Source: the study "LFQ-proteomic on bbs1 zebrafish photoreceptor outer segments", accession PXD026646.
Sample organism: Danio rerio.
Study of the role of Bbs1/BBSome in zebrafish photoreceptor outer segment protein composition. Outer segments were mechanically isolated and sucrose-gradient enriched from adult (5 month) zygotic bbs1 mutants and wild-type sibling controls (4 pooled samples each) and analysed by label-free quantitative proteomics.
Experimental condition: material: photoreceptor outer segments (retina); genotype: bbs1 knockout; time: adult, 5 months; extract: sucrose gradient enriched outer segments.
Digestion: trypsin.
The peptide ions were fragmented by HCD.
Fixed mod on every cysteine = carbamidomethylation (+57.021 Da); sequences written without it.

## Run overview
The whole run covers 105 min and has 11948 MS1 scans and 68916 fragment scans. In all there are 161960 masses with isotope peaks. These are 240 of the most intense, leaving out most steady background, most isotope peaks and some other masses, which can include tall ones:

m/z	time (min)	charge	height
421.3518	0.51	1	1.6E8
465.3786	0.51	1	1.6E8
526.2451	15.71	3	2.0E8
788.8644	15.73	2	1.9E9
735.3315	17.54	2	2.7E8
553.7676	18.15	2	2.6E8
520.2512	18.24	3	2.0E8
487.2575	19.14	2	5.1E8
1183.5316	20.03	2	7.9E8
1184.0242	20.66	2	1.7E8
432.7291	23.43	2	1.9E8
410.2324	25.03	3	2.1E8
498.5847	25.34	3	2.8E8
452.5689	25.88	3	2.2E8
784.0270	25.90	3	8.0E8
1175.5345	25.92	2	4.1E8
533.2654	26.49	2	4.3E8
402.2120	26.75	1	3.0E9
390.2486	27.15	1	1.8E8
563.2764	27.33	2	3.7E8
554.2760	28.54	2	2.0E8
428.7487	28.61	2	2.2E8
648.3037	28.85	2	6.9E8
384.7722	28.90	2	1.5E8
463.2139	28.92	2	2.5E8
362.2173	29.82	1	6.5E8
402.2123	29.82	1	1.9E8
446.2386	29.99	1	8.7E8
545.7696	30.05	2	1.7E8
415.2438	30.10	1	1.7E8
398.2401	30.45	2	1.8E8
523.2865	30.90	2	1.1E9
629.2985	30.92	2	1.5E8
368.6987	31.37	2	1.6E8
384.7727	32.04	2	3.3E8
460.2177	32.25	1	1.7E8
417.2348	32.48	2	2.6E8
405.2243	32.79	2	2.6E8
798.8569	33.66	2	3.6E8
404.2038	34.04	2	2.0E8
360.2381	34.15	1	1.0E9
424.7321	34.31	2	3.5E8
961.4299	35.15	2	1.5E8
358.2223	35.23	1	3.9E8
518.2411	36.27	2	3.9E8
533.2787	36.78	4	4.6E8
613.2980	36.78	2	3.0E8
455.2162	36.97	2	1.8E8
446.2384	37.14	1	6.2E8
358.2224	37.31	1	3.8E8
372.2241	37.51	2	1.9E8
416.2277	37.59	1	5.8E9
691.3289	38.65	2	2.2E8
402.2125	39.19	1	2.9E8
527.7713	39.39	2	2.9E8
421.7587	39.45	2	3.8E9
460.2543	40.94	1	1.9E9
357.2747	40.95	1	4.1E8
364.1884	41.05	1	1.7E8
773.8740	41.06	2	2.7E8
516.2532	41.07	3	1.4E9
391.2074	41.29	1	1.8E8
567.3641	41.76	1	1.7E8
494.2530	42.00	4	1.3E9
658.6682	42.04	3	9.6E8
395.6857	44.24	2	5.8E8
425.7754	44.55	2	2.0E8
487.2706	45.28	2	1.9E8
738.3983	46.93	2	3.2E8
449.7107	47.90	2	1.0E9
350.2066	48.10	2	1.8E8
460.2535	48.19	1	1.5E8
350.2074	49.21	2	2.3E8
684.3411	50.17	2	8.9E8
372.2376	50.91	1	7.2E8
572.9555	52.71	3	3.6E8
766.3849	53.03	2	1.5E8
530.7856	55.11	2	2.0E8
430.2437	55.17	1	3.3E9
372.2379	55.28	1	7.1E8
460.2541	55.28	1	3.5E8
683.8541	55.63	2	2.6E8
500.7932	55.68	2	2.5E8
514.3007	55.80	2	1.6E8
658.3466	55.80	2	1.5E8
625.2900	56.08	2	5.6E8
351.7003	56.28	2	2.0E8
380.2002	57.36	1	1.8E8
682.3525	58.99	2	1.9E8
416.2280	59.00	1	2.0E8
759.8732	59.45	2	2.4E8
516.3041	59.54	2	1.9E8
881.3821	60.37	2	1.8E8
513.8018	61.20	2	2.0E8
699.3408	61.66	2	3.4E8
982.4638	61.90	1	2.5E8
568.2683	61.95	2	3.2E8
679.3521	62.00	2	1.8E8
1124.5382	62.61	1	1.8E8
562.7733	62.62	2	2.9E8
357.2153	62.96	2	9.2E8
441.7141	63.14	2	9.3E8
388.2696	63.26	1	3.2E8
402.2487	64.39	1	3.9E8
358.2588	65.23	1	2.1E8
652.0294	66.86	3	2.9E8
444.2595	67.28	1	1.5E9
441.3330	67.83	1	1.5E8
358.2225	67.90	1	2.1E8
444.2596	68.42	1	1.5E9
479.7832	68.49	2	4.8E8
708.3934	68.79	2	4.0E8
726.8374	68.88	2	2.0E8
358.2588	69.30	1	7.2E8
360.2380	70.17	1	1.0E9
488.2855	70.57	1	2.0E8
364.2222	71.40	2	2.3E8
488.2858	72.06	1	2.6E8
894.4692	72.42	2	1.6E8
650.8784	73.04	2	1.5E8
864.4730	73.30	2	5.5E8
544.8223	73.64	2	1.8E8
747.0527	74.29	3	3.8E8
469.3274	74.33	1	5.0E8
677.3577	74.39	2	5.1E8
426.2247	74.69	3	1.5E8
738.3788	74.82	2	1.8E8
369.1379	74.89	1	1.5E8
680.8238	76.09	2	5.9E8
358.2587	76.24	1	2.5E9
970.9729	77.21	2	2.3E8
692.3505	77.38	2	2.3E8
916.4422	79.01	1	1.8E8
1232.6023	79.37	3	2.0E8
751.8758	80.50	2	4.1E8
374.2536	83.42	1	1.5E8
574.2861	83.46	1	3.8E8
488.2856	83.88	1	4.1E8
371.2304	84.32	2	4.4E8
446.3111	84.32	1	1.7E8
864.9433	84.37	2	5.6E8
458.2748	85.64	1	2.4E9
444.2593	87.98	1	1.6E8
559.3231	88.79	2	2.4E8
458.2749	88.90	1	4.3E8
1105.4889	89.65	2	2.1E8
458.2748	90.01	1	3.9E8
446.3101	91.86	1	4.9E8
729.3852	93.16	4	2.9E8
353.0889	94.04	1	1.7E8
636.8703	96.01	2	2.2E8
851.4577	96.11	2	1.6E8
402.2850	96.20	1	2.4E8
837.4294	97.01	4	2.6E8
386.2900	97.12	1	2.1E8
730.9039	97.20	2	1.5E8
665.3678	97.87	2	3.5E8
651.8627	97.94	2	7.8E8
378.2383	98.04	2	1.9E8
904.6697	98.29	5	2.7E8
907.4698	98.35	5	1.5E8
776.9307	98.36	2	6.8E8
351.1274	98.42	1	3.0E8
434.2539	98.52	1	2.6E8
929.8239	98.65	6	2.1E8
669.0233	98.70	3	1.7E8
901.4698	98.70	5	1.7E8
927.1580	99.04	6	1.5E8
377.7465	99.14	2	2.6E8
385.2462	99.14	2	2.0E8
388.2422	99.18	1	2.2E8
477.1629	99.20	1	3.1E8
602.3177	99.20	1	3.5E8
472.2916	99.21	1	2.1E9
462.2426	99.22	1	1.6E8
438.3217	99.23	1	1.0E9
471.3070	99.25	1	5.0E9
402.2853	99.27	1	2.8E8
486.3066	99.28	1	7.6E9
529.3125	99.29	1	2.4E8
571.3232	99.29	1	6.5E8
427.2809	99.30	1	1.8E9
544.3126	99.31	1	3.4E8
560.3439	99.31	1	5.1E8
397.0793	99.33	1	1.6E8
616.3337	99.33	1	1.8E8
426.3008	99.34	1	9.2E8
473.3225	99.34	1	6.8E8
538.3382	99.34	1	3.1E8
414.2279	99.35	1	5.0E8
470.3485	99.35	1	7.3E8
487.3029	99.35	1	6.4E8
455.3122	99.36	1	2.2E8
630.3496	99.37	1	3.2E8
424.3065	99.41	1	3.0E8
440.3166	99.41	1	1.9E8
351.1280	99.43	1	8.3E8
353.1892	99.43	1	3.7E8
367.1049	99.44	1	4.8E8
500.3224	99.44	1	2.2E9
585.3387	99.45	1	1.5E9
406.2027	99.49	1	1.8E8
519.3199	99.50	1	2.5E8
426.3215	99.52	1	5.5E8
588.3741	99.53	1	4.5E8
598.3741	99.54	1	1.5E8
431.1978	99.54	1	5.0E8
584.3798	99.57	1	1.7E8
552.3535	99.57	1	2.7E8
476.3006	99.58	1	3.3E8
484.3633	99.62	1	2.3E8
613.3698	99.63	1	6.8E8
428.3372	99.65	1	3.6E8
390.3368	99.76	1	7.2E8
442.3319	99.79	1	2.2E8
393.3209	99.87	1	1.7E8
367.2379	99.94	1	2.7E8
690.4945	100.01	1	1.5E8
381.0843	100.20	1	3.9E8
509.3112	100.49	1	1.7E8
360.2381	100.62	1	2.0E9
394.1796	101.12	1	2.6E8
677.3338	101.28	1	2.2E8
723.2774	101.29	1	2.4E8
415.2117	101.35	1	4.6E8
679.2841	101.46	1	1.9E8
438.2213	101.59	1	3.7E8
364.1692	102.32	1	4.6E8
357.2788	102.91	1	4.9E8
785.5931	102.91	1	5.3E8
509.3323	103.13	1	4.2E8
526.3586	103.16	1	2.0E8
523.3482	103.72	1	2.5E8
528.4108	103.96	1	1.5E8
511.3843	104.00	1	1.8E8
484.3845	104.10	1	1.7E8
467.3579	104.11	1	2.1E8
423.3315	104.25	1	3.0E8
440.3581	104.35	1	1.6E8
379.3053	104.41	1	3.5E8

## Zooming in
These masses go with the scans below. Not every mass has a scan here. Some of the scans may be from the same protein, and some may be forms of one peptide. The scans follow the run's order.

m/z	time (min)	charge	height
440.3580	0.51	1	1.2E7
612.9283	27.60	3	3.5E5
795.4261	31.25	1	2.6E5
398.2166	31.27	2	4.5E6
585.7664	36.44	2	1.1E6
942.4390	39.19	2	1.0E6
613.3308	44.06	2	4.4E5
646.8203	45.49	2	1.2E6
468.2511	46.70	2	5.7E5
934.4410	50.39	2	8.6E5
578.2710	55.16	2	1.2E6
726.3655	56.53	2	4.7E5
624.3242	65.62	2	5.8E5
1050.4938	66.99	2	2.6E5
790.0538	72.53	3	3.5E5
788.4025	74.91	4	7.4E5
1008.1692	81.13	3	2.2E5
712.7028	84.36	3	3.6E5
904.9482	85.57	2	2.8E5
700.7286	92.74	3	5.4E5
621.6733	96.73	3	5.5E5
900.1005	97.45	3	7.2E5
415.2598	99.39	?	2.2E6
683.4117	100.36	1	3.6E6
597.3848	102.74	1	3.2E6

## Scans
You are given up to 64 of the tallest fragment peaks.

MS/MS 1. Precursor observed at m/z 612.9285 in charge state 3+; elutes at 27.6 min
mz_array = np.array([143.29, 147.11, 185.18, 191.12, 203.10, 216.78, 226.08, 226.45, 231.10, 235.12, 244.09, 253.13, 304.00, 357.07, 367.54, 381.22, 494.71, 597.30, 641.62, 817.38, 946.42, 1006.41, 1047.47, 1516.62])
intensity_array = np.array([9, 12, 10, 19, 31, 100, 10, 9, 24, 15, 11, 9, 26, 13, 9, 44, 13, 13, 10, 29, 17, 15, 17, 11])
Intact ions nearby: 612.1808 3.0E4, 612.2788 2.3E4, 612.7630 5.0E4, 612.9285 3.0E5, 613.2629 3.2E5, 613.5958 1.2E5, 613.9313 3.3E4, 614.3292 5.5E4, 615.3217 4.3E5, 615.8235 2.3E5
Assignments:
147.11,y1
191.12,y3(2+)
203.10,a2
226.08,int EN-H2O
231.10,b2
235.12,int PH
244.09,int EN
381.22,y3
597.30,y5
817.38,y7
946.42,y8
1047.47,y9
Likeliest peptide: TENEGGMATEGYTDPHK
Reliability: 0.90
From: Heterogeneous nuclear ribonucleoprotein L2 (hnrnpl2, A8KC22)

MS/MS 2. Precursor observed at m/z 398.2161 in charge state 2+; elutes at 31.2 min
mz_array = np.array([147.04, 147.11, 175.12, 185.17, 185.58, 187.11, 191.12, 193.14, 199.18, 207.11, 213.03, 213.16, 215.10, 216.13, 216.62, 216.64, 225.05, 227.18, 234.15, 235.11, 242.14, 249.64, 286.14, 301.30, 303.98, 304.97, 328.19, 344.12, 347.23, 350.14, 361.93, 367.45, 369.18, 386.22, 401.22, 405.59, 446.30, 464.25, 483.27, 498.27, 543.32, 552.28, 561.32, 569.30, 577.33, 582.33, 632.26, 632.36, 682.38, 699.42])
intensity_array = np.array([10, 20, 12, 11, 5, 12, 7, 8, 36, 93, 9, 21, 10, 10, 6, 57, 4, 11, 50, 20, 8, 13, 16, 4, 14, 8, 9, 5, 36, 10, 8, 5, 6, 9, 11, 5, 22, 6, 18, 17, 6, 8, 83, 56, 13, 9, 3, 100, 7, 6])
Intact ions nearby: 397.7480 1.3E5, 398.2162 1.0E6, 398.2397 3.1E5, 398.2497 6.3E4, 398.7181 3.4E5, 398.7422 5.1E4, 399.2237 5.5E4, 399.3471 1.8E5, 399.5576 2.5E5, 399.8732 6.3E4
Assignments:
147.11,y1
185.17,int VL-CO
187.11,int DV-CO
207.11,a2
213.16,int VL
215.10,int DV
216.13,y2-H2O
234.15,y2
235.11,b2
286.14,int ADV
328.19,int DVL
347.23,y3
350.14,b3
446.30,y4
543.32,y5-H2O
561.32,y5
632.36,y6
Likeliest peptide: YADVLSK
Reliability: 0.99
From: Aquaporin-4 (aqp4, A0AB13A8Z8)

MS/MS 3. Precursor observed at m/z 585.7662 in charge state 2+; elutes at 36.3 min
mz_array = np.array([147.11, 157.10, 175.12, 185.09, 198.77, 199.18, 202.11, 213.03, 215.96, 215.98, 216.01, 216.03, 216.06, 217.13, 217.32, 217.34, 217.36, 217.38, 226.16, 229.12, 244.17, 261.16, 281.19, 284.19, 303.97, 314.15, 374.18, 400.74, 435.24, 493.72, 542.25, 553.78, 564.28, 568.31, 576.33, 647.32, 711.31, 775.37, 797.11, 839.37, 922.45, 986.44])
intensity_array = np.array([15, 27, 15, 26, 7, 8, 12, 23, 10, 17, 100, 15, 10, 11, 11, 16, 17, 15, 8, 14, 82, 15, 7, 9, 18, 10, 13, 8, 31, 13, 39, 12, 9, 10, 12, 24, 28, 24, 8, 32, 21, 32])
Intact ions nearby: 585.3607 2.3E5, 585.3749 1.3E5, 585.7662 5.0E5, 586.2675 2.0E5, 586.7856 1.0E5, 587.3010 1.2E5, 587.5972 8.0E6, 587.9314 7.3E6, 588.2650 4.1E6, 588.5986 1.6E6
Assignments:
157.10,a2
175.12,y1
185.09,b2
314.15,b3-H2O
435.24,y3
493.72,y7(2+)
542.25,y8(2+)
564.28,y4
647.32,y5-CH4SO
711.31,y5
775.37,y6-CH4SO
839.37,y6
922.45,y7-CH4SO
986.44,y7
Likeliest peptide: SPFQM[+15.9949]EPYR
Reliability: 0.99
From: Aquaporin-4 (aqp4, A0AB13A8Z8)

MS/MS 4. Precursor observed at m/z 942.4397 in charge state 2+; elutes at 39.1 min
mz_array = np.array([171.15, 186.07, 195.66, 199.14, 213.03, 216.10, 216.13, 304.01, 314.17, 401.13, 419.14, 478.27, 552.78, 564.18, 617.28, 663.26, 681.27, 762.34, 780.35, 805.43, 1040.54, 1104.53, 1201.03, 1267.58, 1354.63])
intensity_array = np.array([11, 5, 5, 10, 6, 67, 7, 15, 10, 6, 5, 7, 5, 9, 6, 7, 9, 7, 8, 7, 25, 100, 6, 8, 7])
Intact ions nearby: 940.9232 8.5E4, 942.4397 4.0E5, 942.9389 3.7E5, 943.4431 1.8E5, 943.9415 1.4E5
Assignments:
171.15,a2
199.14,b2
314.17,b3
478.27,y4
552.78,y10(2+)
617.28,b6
762.34,b7-H2O
780.35,b7
805.43,y7
1040.54,y10-CH4SO
1104.53,y10
1267.58,y11
1354.63,y12
Likeliest peptide: VVDTDSYPSDQAQLM[+15.9949]AK
Reliability: 0.90
From: Aquaporin-4 (aqp4, A0AB13A8Z8)

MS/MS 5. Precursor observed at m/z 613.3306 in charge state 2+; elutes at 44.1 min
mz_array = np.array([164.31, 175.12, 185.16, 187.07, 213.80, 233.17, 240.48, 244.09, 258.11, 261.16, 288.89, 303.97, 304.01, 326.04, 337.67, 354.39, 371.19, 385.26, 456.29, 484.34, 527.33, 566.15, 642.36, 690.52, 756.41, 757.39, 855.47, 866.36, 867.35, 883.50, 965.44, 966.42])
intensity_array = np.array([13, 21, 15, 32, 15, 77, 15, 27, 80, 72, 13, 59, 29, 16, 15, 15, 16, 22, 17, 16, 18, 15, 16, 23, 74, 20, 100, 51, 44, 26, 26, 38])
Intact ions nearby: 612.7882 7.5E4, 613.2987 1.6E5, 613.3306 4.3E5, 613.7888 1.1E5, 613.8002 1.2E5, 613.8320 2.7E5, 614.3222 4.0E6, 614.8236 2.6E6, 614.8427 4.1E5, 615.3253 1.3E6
Assignments:
175.12,y1
187.07,b2
258.11,b3
371.19,b4
385.26,y3
456.29,y4
527.33,y5
642.36,y6
756.41,y7
855.47,y8
Likeliest peptide: GEAIVNDAAPIR
Reliability: 0.99
From: Adhesion G-protein coupled receptor V1 (adgrv1, A0A8M3ASR0)

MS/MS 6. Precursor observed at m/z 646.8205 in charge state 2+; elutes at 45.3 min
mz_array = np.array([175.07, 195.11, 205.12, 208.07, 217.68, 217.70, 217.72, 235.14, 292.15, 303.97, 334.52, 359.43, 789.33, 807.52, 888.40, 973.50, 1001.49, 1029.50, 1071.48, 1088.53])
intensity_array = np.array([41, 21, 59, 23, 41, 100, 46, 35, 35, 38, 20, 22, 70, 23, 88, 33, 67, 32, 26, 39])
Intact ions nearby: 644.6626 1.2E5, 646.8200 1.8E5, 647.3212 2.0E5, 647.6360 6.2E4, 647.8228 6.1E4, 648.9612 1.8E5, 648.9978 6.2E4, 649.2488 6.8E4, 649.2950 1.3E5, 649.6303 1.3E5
Assignments:
175.07,int SS
205.12,y2
292.15,y3
789.33,b7
888.40,b8
1001.49,b9
1071.48,b10-NH3
1088.53,b10
Likeliest peptide: ERESTGEVLSSV
Reliability: 0.90
From: Aquaporin-4 (aqp4, A0AB13A8Z8)

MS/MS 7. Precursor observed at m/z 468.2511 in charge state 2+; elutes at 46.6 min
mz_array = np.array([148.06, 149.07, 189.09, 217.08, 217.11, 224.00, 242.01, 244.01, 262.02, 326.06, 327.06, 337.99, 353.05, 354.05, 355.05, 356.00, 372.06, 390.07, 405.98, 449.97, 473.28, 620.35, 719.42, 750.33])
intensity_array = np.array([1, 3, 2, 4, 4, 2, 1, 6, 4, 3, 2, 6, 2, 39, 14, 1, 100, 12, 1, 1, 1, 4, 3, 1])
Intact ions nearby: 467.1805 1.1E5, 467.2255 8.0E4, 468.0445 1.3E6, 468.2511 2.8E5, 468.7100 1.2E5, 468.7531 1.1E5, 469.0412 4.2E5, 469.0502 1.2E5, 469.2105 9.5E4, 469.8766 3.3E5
Assignments:
189.09,a2
217.08,b2
473.28,y4
620.35,y5
719.42,y6
Likeliest peptide: SEVFGQLR
Reliability: 0.90
From: Glucose-6-phosphate 1-dehydrogenase (g6pd, A0A8M2B959)

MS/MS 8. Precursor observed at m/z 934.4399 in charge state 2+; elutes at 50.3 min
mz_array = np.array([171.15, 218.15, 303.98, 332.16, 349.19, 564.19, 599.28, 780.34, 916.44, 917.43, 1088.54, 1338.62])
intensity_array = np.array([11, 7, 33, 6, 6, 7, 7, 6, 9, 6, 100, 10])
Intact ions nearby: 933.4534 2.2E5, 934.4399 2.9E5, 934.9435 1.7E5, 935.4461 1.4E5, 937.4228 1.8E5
Relative to scan 4, the neutral mass is about 16.00 Da lighter. The peaks in common include that scan's b7. Shifted by that mass: scan 4's y10 to 1088.54, y12 to 1338.62.
Assignments:
171.15,a2
218.15,y2
332.16,y3-NH3
349.19,y3
780.34,b7
1088.54,y10
1338.62,y12
Likeliest peptide: VVDTDSYPSDQAQLMAK
Reliability: 0.90
From: Aquaporin-4 (aqp4, A0AB13A8Z8)

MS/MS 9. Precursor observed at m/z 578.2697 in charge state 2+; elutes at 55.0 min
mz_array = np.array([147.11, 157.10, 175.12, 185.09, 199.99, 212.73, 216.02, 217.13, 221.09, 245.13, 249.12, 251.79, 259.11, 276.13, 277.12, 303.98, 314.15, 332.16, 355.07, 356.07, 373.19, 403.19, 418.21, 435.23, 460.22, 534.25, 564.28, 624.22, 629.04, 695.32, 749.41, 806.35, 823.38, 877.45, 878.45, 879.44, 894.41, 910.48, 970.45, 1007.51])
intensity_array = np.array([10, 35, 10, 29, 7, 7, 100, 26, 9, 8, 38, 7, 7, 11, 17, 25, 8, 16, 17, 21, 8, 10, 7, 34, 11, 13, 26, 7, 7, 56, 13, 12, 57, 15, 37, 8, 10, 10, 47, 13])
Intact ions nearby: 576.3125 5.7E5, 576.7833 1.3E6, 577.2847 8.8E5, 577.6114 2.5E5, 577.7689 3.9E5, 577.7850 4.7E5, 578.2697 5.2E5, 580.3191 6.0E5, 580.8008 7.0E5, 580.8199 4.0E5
Assignments:
157.10,a2
175.12,y1
185.09,b2
217.13,int PF-CO
245.13,int PF
276.13,int FQ
314.15,b3-H2O
332.16,b3
373.19,int PFQ
403.19,y6-H2O(2+)
418.21,y3-NH3
435.23,y3
460.22,b4
534.25,y8(2+)
564.28,y4
695.32,y5
806.35,y6-NH3
823.38,y6
970.45,y7
Likeliest peptide: SPFQMEPYR isolated at M+1
Reliability: 0.99
From: Aquaporin-4 (aqp4, A0AB13A8Z8)

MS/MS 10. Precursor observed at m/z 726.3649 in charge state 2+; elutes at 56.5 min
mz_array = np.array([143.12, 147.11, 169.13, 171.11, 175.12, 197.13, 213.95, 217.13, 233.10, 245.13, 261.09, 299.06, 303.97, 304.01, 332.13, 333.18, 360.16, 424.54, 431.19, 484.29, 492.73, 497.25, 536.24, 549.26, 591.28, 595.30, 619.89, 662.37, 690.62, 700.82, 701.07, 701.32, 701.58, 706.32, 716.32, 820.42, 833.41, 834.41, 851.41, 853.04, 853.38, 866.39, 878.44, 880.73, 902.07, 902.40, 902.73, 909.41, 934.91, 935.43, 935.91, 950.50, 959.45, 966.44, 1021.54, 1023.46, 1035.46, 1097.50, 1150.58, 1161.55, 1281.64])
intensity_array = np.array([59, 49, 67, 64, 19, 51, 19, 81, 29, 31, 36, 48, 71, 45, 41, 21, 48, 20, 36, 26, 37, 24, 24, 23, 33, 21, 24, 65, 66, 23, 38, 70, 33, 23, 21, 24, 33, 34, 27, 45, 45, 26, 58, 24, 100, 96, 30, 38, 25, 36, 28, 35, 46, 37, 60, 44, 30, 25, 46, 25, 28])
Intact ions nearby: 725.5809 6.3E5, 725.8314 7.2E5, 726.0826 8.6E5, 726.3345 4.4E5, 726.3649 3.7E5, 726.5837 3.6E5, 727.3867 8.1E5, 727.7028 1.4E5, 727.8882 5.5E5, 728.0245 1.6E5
Assignments:
143.12,a2
147.11,y1
171.11,b2
431.19,b4
595.30,y5
833.41,y7-H2O
834.41,y7-NH3
851.41,y7
950.50,y8
1021.54,y9
1150.58,y10
Likeliest peptide: AVMEAVQQGDYLK
Reliability: 0.99
From: Carboxypeptidase (scpep1, Q7ZVE2)

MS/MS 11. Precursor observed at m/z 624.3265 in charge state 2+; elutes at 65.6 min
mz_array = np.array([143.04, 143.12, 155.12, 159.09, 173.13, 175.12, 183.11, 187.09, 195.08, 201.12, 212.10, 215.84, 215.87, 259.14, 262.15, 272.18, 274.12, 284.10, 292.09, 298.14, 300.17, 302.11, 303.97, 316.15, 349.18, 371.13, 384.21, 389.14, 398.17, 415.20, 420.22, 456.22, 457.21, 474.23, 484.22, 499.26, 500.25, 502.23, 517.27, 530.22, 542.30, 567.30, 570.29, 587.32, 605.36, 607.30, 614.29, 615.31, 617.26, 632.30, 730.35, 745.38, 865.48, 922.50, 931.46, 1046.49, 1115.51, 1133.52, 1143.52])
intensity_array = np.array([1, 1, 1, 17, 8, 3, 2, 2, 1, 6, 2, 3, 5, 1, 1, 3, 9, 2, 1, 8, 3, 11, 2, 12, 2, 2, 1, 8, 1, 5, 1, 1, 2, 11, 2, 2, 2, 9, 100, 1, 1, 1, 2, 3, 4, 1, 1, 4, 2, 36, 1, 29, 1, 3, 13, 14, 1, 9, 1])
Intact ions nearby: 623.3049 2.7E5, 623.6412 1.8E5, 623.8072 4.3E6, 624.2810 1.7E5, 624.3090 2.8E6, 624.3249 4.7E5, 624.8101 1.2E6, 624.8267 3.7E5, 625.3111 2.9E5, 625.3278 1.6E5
Assignments:
195.08,b2-NH3
212.10,b2
567.30,y10(2+)
605.36,y5
615.31,precursor-H2O(2+)
865.48,y7
922.50,y8
Likeliest peptide: NPNGPYPFTLK
Reliability: 0.90
From: Heterogeneous nuclear ribonucleoprotein L2 (hnrnpl2, A8KC22)

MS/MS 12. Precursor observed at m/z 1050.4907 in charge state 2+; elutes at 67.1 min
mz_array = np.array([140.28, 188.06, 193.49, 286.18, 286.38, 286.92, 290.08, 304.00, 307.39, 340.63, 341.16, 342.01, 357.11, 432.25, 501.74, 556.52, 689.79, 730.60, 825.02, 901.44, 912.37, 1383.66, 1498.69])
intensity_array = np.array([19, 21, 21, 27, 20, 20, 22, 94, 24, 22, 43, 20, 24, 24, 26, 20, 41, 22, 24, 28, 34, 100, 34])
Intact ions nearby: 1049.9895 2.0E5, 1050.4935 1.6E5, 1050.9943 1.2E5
Assignments:
286.18,int TAL
341.16,b3-H2O
901.44,y8
1383.66,y12
1498.69,y13
Likeliest peptide: WTALEDPQEQSQTGAFYK isolated at M+1
Reliability: 0.60
From: Carboxypeptidase (scpep1, Q7ZVE2), if the peptide is right

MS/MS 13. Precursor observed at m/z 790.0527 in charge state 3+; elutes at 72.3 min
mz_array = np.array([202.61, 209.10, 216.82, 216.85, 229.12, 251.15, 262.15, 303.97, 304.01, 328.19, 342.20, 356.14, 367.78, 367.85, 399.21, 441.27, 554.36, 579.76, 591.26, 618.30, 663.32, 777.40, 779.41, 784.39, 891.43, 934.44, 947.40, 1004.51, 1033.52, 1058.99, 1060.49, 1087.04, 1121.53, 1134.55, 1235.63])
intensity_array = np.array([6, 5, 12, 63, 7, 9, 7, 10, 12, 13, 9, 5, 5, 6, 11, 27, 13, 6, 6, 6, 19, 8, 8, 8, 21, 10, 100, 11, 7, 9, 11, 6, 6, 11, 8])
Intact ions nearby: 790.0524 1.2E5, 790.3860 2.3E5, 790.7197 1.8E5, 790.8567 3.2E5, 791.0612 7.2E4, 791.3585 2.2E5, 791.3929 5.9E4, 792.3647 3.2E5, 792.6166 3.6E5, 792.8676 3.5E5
Assignments:
262.15,y2
342.20,int LDL
356.14,int PEE
399.21,y3
618.30,b11(2+)
663.32,y5
779.41,b7
784.39,precursor-NH3(3+)
891.43,y7
1004.51,y8
1134.55,b10
Likeliest peptide: KPGVYFSPEETELDLTYHSR
Reliability: 0.90
From: Glucose-6-phosphate 1-dehydrogenase (g6pd, A0A8M2B959)

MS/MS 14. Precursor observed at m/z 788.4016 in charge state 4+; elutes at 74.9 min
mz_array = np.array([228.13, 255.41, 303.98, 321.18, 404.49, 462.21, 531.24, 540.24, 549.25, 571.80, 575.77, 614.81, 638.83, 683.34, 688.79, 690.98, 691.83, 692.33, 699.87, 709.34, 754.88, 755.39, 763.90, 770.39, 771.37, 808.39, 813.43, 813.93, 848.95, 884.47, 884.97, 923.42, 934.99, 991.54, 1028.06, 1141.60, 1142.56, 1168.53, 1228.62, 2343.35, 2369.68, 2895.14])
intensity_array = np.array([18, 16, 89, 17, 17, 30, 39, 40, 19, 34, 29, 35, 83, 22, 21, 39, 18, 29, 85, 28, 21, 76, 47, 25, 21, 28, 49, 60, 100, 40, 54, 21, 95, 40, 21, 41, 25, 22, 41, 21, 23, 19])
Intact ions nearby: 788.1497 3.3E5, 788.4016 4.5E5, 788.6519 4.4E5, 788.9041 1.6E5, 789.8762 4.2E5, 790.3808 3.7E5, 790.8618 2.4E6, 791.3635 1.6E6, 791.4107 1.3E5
Assignments:
228.13,int VQ
462.21,b9(2+)
540.24,b11-H2O(2+)
549.25,b11(2+)
614.81,y10(2+)
691.83,b14(2+)
692.33,b14(2+) 13C
699.87,y12(2+)
754.88,y13-H2O(2+)
755.39,y13-NH3(2+)
763.90,y13(2+)
808.39,b8
813.43,y14(2+)
813.93,y14(2+) 13C
848.95,y15(2+)
884.47,y16(2+)
884.97,y16(2+) 13C
923.42,b9
934.99,y17(2+)
991.54,y18(2+)
1141.60,y9
1168.53,b12
1228.62,y10
Likeliest peptide: SALHNDAVDSSALTAAVQGLSPDQQQELRK isolated at M+1
Reliability: 0.90
From: Regulator of microtubule dynamics protein 3 (rmdn3, Q5TYQ9)

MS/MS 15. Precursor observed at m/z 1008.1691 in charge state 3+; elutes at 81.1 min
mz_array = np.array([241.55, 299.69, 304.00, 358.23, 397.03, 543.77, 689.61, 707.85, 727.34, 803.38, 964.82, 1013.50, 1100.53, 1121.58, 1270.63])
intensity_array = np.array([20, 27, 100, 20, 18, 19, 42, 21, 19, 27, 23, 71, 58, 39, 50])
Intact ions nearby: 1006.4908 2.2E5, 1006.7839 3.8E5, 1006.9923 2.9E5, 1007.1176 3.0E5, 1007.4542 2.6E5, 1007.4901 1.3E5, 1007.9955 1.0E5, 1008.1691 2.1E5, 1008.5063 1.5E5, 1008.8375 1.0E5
Assignments:
727.34,b15(2+)
803.38,b17-H2O(2+)
1013.50,y8
1100.53,y9
1270.63,y11
Likeliest peptide: SALHNDAVDSSALTAAVQGLSPDQQQELR isolated at M+1
Reliability: 0.60
From: Regulator of microtubule dynamics protein 3 (rmdn3, Q5TYQ9), if the peptide is right

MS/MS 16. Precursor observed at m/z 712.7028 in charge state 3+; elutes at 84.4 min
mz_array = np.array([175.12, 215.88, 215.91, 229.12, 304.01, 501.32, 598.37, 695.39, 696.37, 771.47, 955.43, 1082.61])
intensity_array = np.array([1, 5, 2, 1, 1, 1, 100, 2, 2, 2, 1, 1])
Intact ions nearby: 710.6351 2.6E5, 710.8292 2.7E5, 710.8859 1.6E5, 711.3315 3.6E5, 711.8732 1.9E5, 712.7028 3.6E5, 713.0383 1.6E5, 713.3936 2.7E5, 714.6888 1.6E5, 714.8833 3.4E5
Assignments:
175.12,y1
501.32,y4
598.37,y5
Likeliest peptide: LSISANDDPIYFAEPVVQR isolated at M+2
Reliability: 0.60
From: Adhesion G-protein coupled receptor V1 (adgrv1, A0A8M3ASR0), if the peptide is right

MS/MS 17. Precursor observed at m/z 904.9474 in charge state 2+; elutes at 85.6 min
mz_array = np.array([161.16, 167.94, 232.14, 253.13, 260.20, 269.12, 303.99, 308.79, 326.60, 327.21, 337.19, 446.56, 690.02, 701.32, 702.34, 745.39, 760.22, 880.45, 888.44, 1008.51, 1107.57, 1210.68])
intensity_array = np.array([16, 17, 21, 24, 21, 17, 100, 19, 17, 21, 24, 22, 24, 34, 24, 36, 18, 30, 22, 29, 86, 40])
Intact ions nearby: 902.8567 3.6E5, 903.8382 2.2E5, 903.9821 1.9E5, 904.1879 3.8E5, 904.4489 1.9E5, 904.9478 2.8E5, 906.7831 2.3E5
Assignments:
260.20,y2
269.12,int PNG
880.45,y7
1008.51,y8
1107.57,y9
Likeliest peptide: FGDPNGIVQFTEQDLK isolated at M+1
Reliability: 0.85
Runners-up: FGDPN[+0.9840]GIVQFTEQDLK, probability 0.05
Either deamidation, or the instrument picked a heavier isotope.
From: Adhesion G-protein coupled receptor V1 (adgrv1, A0A8M3ASR0)

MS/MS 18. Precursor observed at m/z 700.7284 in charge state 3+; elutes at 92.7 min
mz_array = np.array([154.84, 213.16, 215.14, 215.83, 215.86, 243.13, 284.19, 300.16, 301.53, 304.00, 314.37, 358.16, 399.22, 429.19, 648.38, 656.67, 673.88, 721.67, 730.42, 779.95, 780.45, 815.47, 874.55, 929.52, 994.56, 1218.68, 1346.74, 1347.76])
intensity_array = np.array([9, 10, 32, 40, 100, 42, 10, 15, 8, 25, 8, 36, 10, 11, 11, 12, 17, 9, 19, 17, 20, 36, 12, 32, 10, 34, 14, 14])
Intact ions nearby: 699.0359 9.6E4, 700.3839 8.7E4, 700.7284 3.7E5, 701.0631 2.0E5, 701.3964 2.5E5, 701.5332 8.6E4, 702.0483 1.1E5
Assignments:
213.16,int VI
215.14,a2
243.13,b2
300.16,int DIA
358.16,b3
399.22,int DIAV
648.38,y5
673.88,y12(2+)
730.42,y13(2+)
779.95,y14(2+)
780.45,y14(2+) 13C
815.47,y15(2+)
874.55,y7
929.52,y17(2+)
1218.68,y11
1346.74,y12
1347.76,y12 13C
Likeliest peptide: IEDIAVIQGDTALITRPFK
Reliability: 0.99
From: N(G),N(G)-dimethylarginine dimethylaminohydrolase 2 isoform X1 (ddah2, A0AC58HZD1)

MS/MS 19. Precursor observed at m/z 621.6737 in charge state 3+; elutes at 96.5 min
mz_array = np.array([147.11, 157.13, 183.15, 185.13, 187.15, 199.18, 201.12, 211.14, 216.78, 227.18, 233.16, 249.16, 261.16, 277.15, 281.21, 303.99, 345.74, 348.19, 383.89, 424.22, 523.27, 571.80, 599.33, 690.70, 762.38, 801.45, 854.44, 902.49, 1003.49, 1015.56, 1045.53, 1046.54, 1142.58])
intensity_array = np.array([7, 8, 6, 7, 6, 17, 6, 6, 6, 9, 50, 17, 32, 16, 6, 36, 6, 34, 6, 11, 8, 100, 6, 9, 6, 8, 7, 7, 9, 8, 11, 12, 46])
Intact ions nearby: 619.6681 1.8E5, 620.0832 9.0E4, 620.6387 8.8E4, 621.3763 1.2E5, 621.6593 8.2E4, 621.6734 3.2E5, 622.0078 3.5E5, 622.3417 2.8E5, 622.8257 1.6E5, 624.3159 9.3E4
Assignments:
147.11,y1
157.13,int LA-CO
183.15,int LP-CO
185.13,int LA
201.12,int VT
211.14,int LP
233.16,a2
249.16,int YL-CO
261.16,b2
277.15,int YL
348.19,int YLA
424.22,b3
523.27,y9(2+)
571.80,y10(2+)
762.38,y6
1045.53,y9
1046.54,y9 13C
1142.58,y10
Likeliest peptide: LFYLALPPSVYHDVTK
Reliability: 0.90
From: Glucose-6-phosphate 1-dehydrogenase (g6pd, A0A8M2B959)

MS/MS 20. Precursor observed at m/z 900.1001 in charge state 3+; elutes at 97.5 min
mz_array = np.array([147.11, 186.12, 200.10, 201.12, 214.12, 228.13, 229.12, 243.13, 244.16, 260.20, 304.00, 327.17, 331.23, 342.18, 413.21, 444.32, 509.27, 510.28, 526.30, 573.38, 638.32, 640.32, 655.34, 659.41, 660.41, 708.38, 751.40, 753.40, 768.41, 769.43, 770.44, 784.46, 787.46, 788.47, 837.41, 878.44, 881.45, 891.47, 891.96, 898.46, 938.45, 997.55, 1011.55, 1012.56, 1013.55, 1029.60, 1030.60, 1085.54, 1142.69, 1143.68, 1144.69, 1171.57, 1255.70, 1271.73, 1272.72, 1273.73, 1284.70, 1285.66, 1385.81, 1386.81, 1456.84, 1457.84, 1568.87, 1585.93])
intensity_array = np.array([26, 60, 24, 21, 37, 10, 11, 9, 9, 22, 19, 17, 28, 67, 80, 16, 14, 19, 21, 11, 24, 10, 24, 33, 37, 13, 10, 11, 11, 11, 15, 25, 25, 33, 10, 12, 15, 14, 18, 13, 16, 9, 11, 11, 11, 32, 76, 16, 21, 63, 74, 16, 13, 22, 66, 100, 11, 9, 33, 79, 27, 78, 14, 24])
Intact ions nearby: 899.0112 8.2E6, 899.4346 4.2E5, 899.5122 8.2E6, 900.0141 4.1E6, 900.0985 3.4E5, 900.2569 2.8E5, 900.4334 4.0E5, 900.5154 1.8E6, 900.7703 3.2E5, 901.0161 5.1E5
Assignments:
201.12,a2
229.12,b2
708.38,y5
837.41,y6
938.45,y7
1085.54,y8
1171.57,y20(2+)
1285.66,y10
Likeliest peptide: DLQSSEELSSHLSSLFTEEQIYR
Reliability: 0.90
From: Glucose-6-phosphate 1-dehydrogenase (g6pd, A0A8M2B959)
Likely co-fragmented peptide: NVQALEIELQSQLALK (2+), giving y1 147.11, b5 526.30, y9 1029.60, y10 1142.69, y11 1271.73

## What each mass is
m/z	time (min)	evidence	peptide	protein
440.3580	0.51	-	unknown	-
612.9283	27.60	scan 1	TENEGGMATEGYTDPHK	hnrnpl2
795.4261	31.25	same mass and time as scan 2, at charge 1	YADVLSK	aqp4
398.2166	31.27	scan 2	YADVLSK	aqp4
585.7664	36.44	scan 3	SPFQM[+15.9949]EPYR	aqp4
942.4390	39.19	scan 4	VVDTDSYPSDQAQLM[+15.9949]AK	aqp4
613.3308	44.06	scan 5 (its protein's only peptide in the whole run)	GEAIVNDAAPIR	adgrv1 (rests on one peptide)
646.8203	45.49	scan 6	ERESTGEVLSSV	aqp4
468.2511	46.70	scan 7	SEVFGQLR	g6pd
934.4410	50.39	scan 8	VVDTDSYPSDQAQLMAK	aqp4
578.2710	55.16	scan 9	SPFQMEPYR isolated at M+1	aqp4
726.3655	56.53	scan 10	AVMEAVQQGDYLK	scpep1
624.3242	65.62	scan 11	NPNGPYPFTLK	hnrnpl2
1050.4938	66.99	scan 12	WTALEDPQEQSQTGAFYK isolated at M+1 (uncertain)	scpep1, if the peptide is right
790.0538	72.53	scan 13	KPGVYFSPEETELDLTYHSR	g6pd
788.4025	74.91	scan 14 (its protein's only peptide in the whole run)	SALHNDAVDSSALTAAVQGLSPDQQQELRK isolated at M+1	rmdn3 (rests on one peptide)
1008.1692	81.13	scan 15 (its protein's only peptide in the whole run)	SALHNDAVDSSALTAAVQGLSPDQQQELR isolated at M+1 (uncertain)	rmdn3, if the peptide is right (rests on one peptide)
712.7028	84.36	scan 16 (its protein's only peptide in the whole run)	LSISANDDPIYFAEPVVQR isolated at M+2 (uncertain)	adgrv1, if the peptide is right (rests on one peptide)
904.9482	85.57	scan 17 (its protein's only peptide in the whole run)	FGDPNGIVQFTEQDLK isolated at M+1	adgrv1 (rests on one peptide)
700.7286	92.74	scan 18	IEDIAVIQGDTALITRPFK	ddah2
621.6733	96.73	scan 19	LFYLALPPSVYHDVTK	g6pd
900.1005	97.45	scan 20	DLQSSEELSSHLSSLFTEEQIYR	g6pd
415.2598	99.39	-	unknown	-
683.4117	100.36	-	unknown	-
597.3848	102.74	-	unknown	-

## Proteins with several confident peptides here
- Scans 1 and 11: 2 peptides of Heterogeneous nuclear ribonucleoprotein L2 (hnrnpl2, A8KC22). These scans cover residues 21-37 and 502-512 of its 522 residues.
- Scans 2, 3, 4, 6, 8 and 9: 4 peptides of Aquaporin-4 (aqp4, A0AB13A8Z8). These scans cover residues 264-296 and 309-320 of its 346 residues.
- Scans 5 and 17: 2 peptides of Adhesion G-protein coupled receptor V1 (adgrv1, A0A8M3ASR0). These scans cover residues 1443-1454 and 4625-4640 of its 6208 residues. Scan 16 may belong here too.
- Scans 7, 13, 19 and 20: 4 peptides of Glucose-6-phosphate 1-dehydrogenase (g6pd, A0A8M2B959). These scans cover residues 29-36, 156-171, 195-217 and 427-446 of its 534 residues.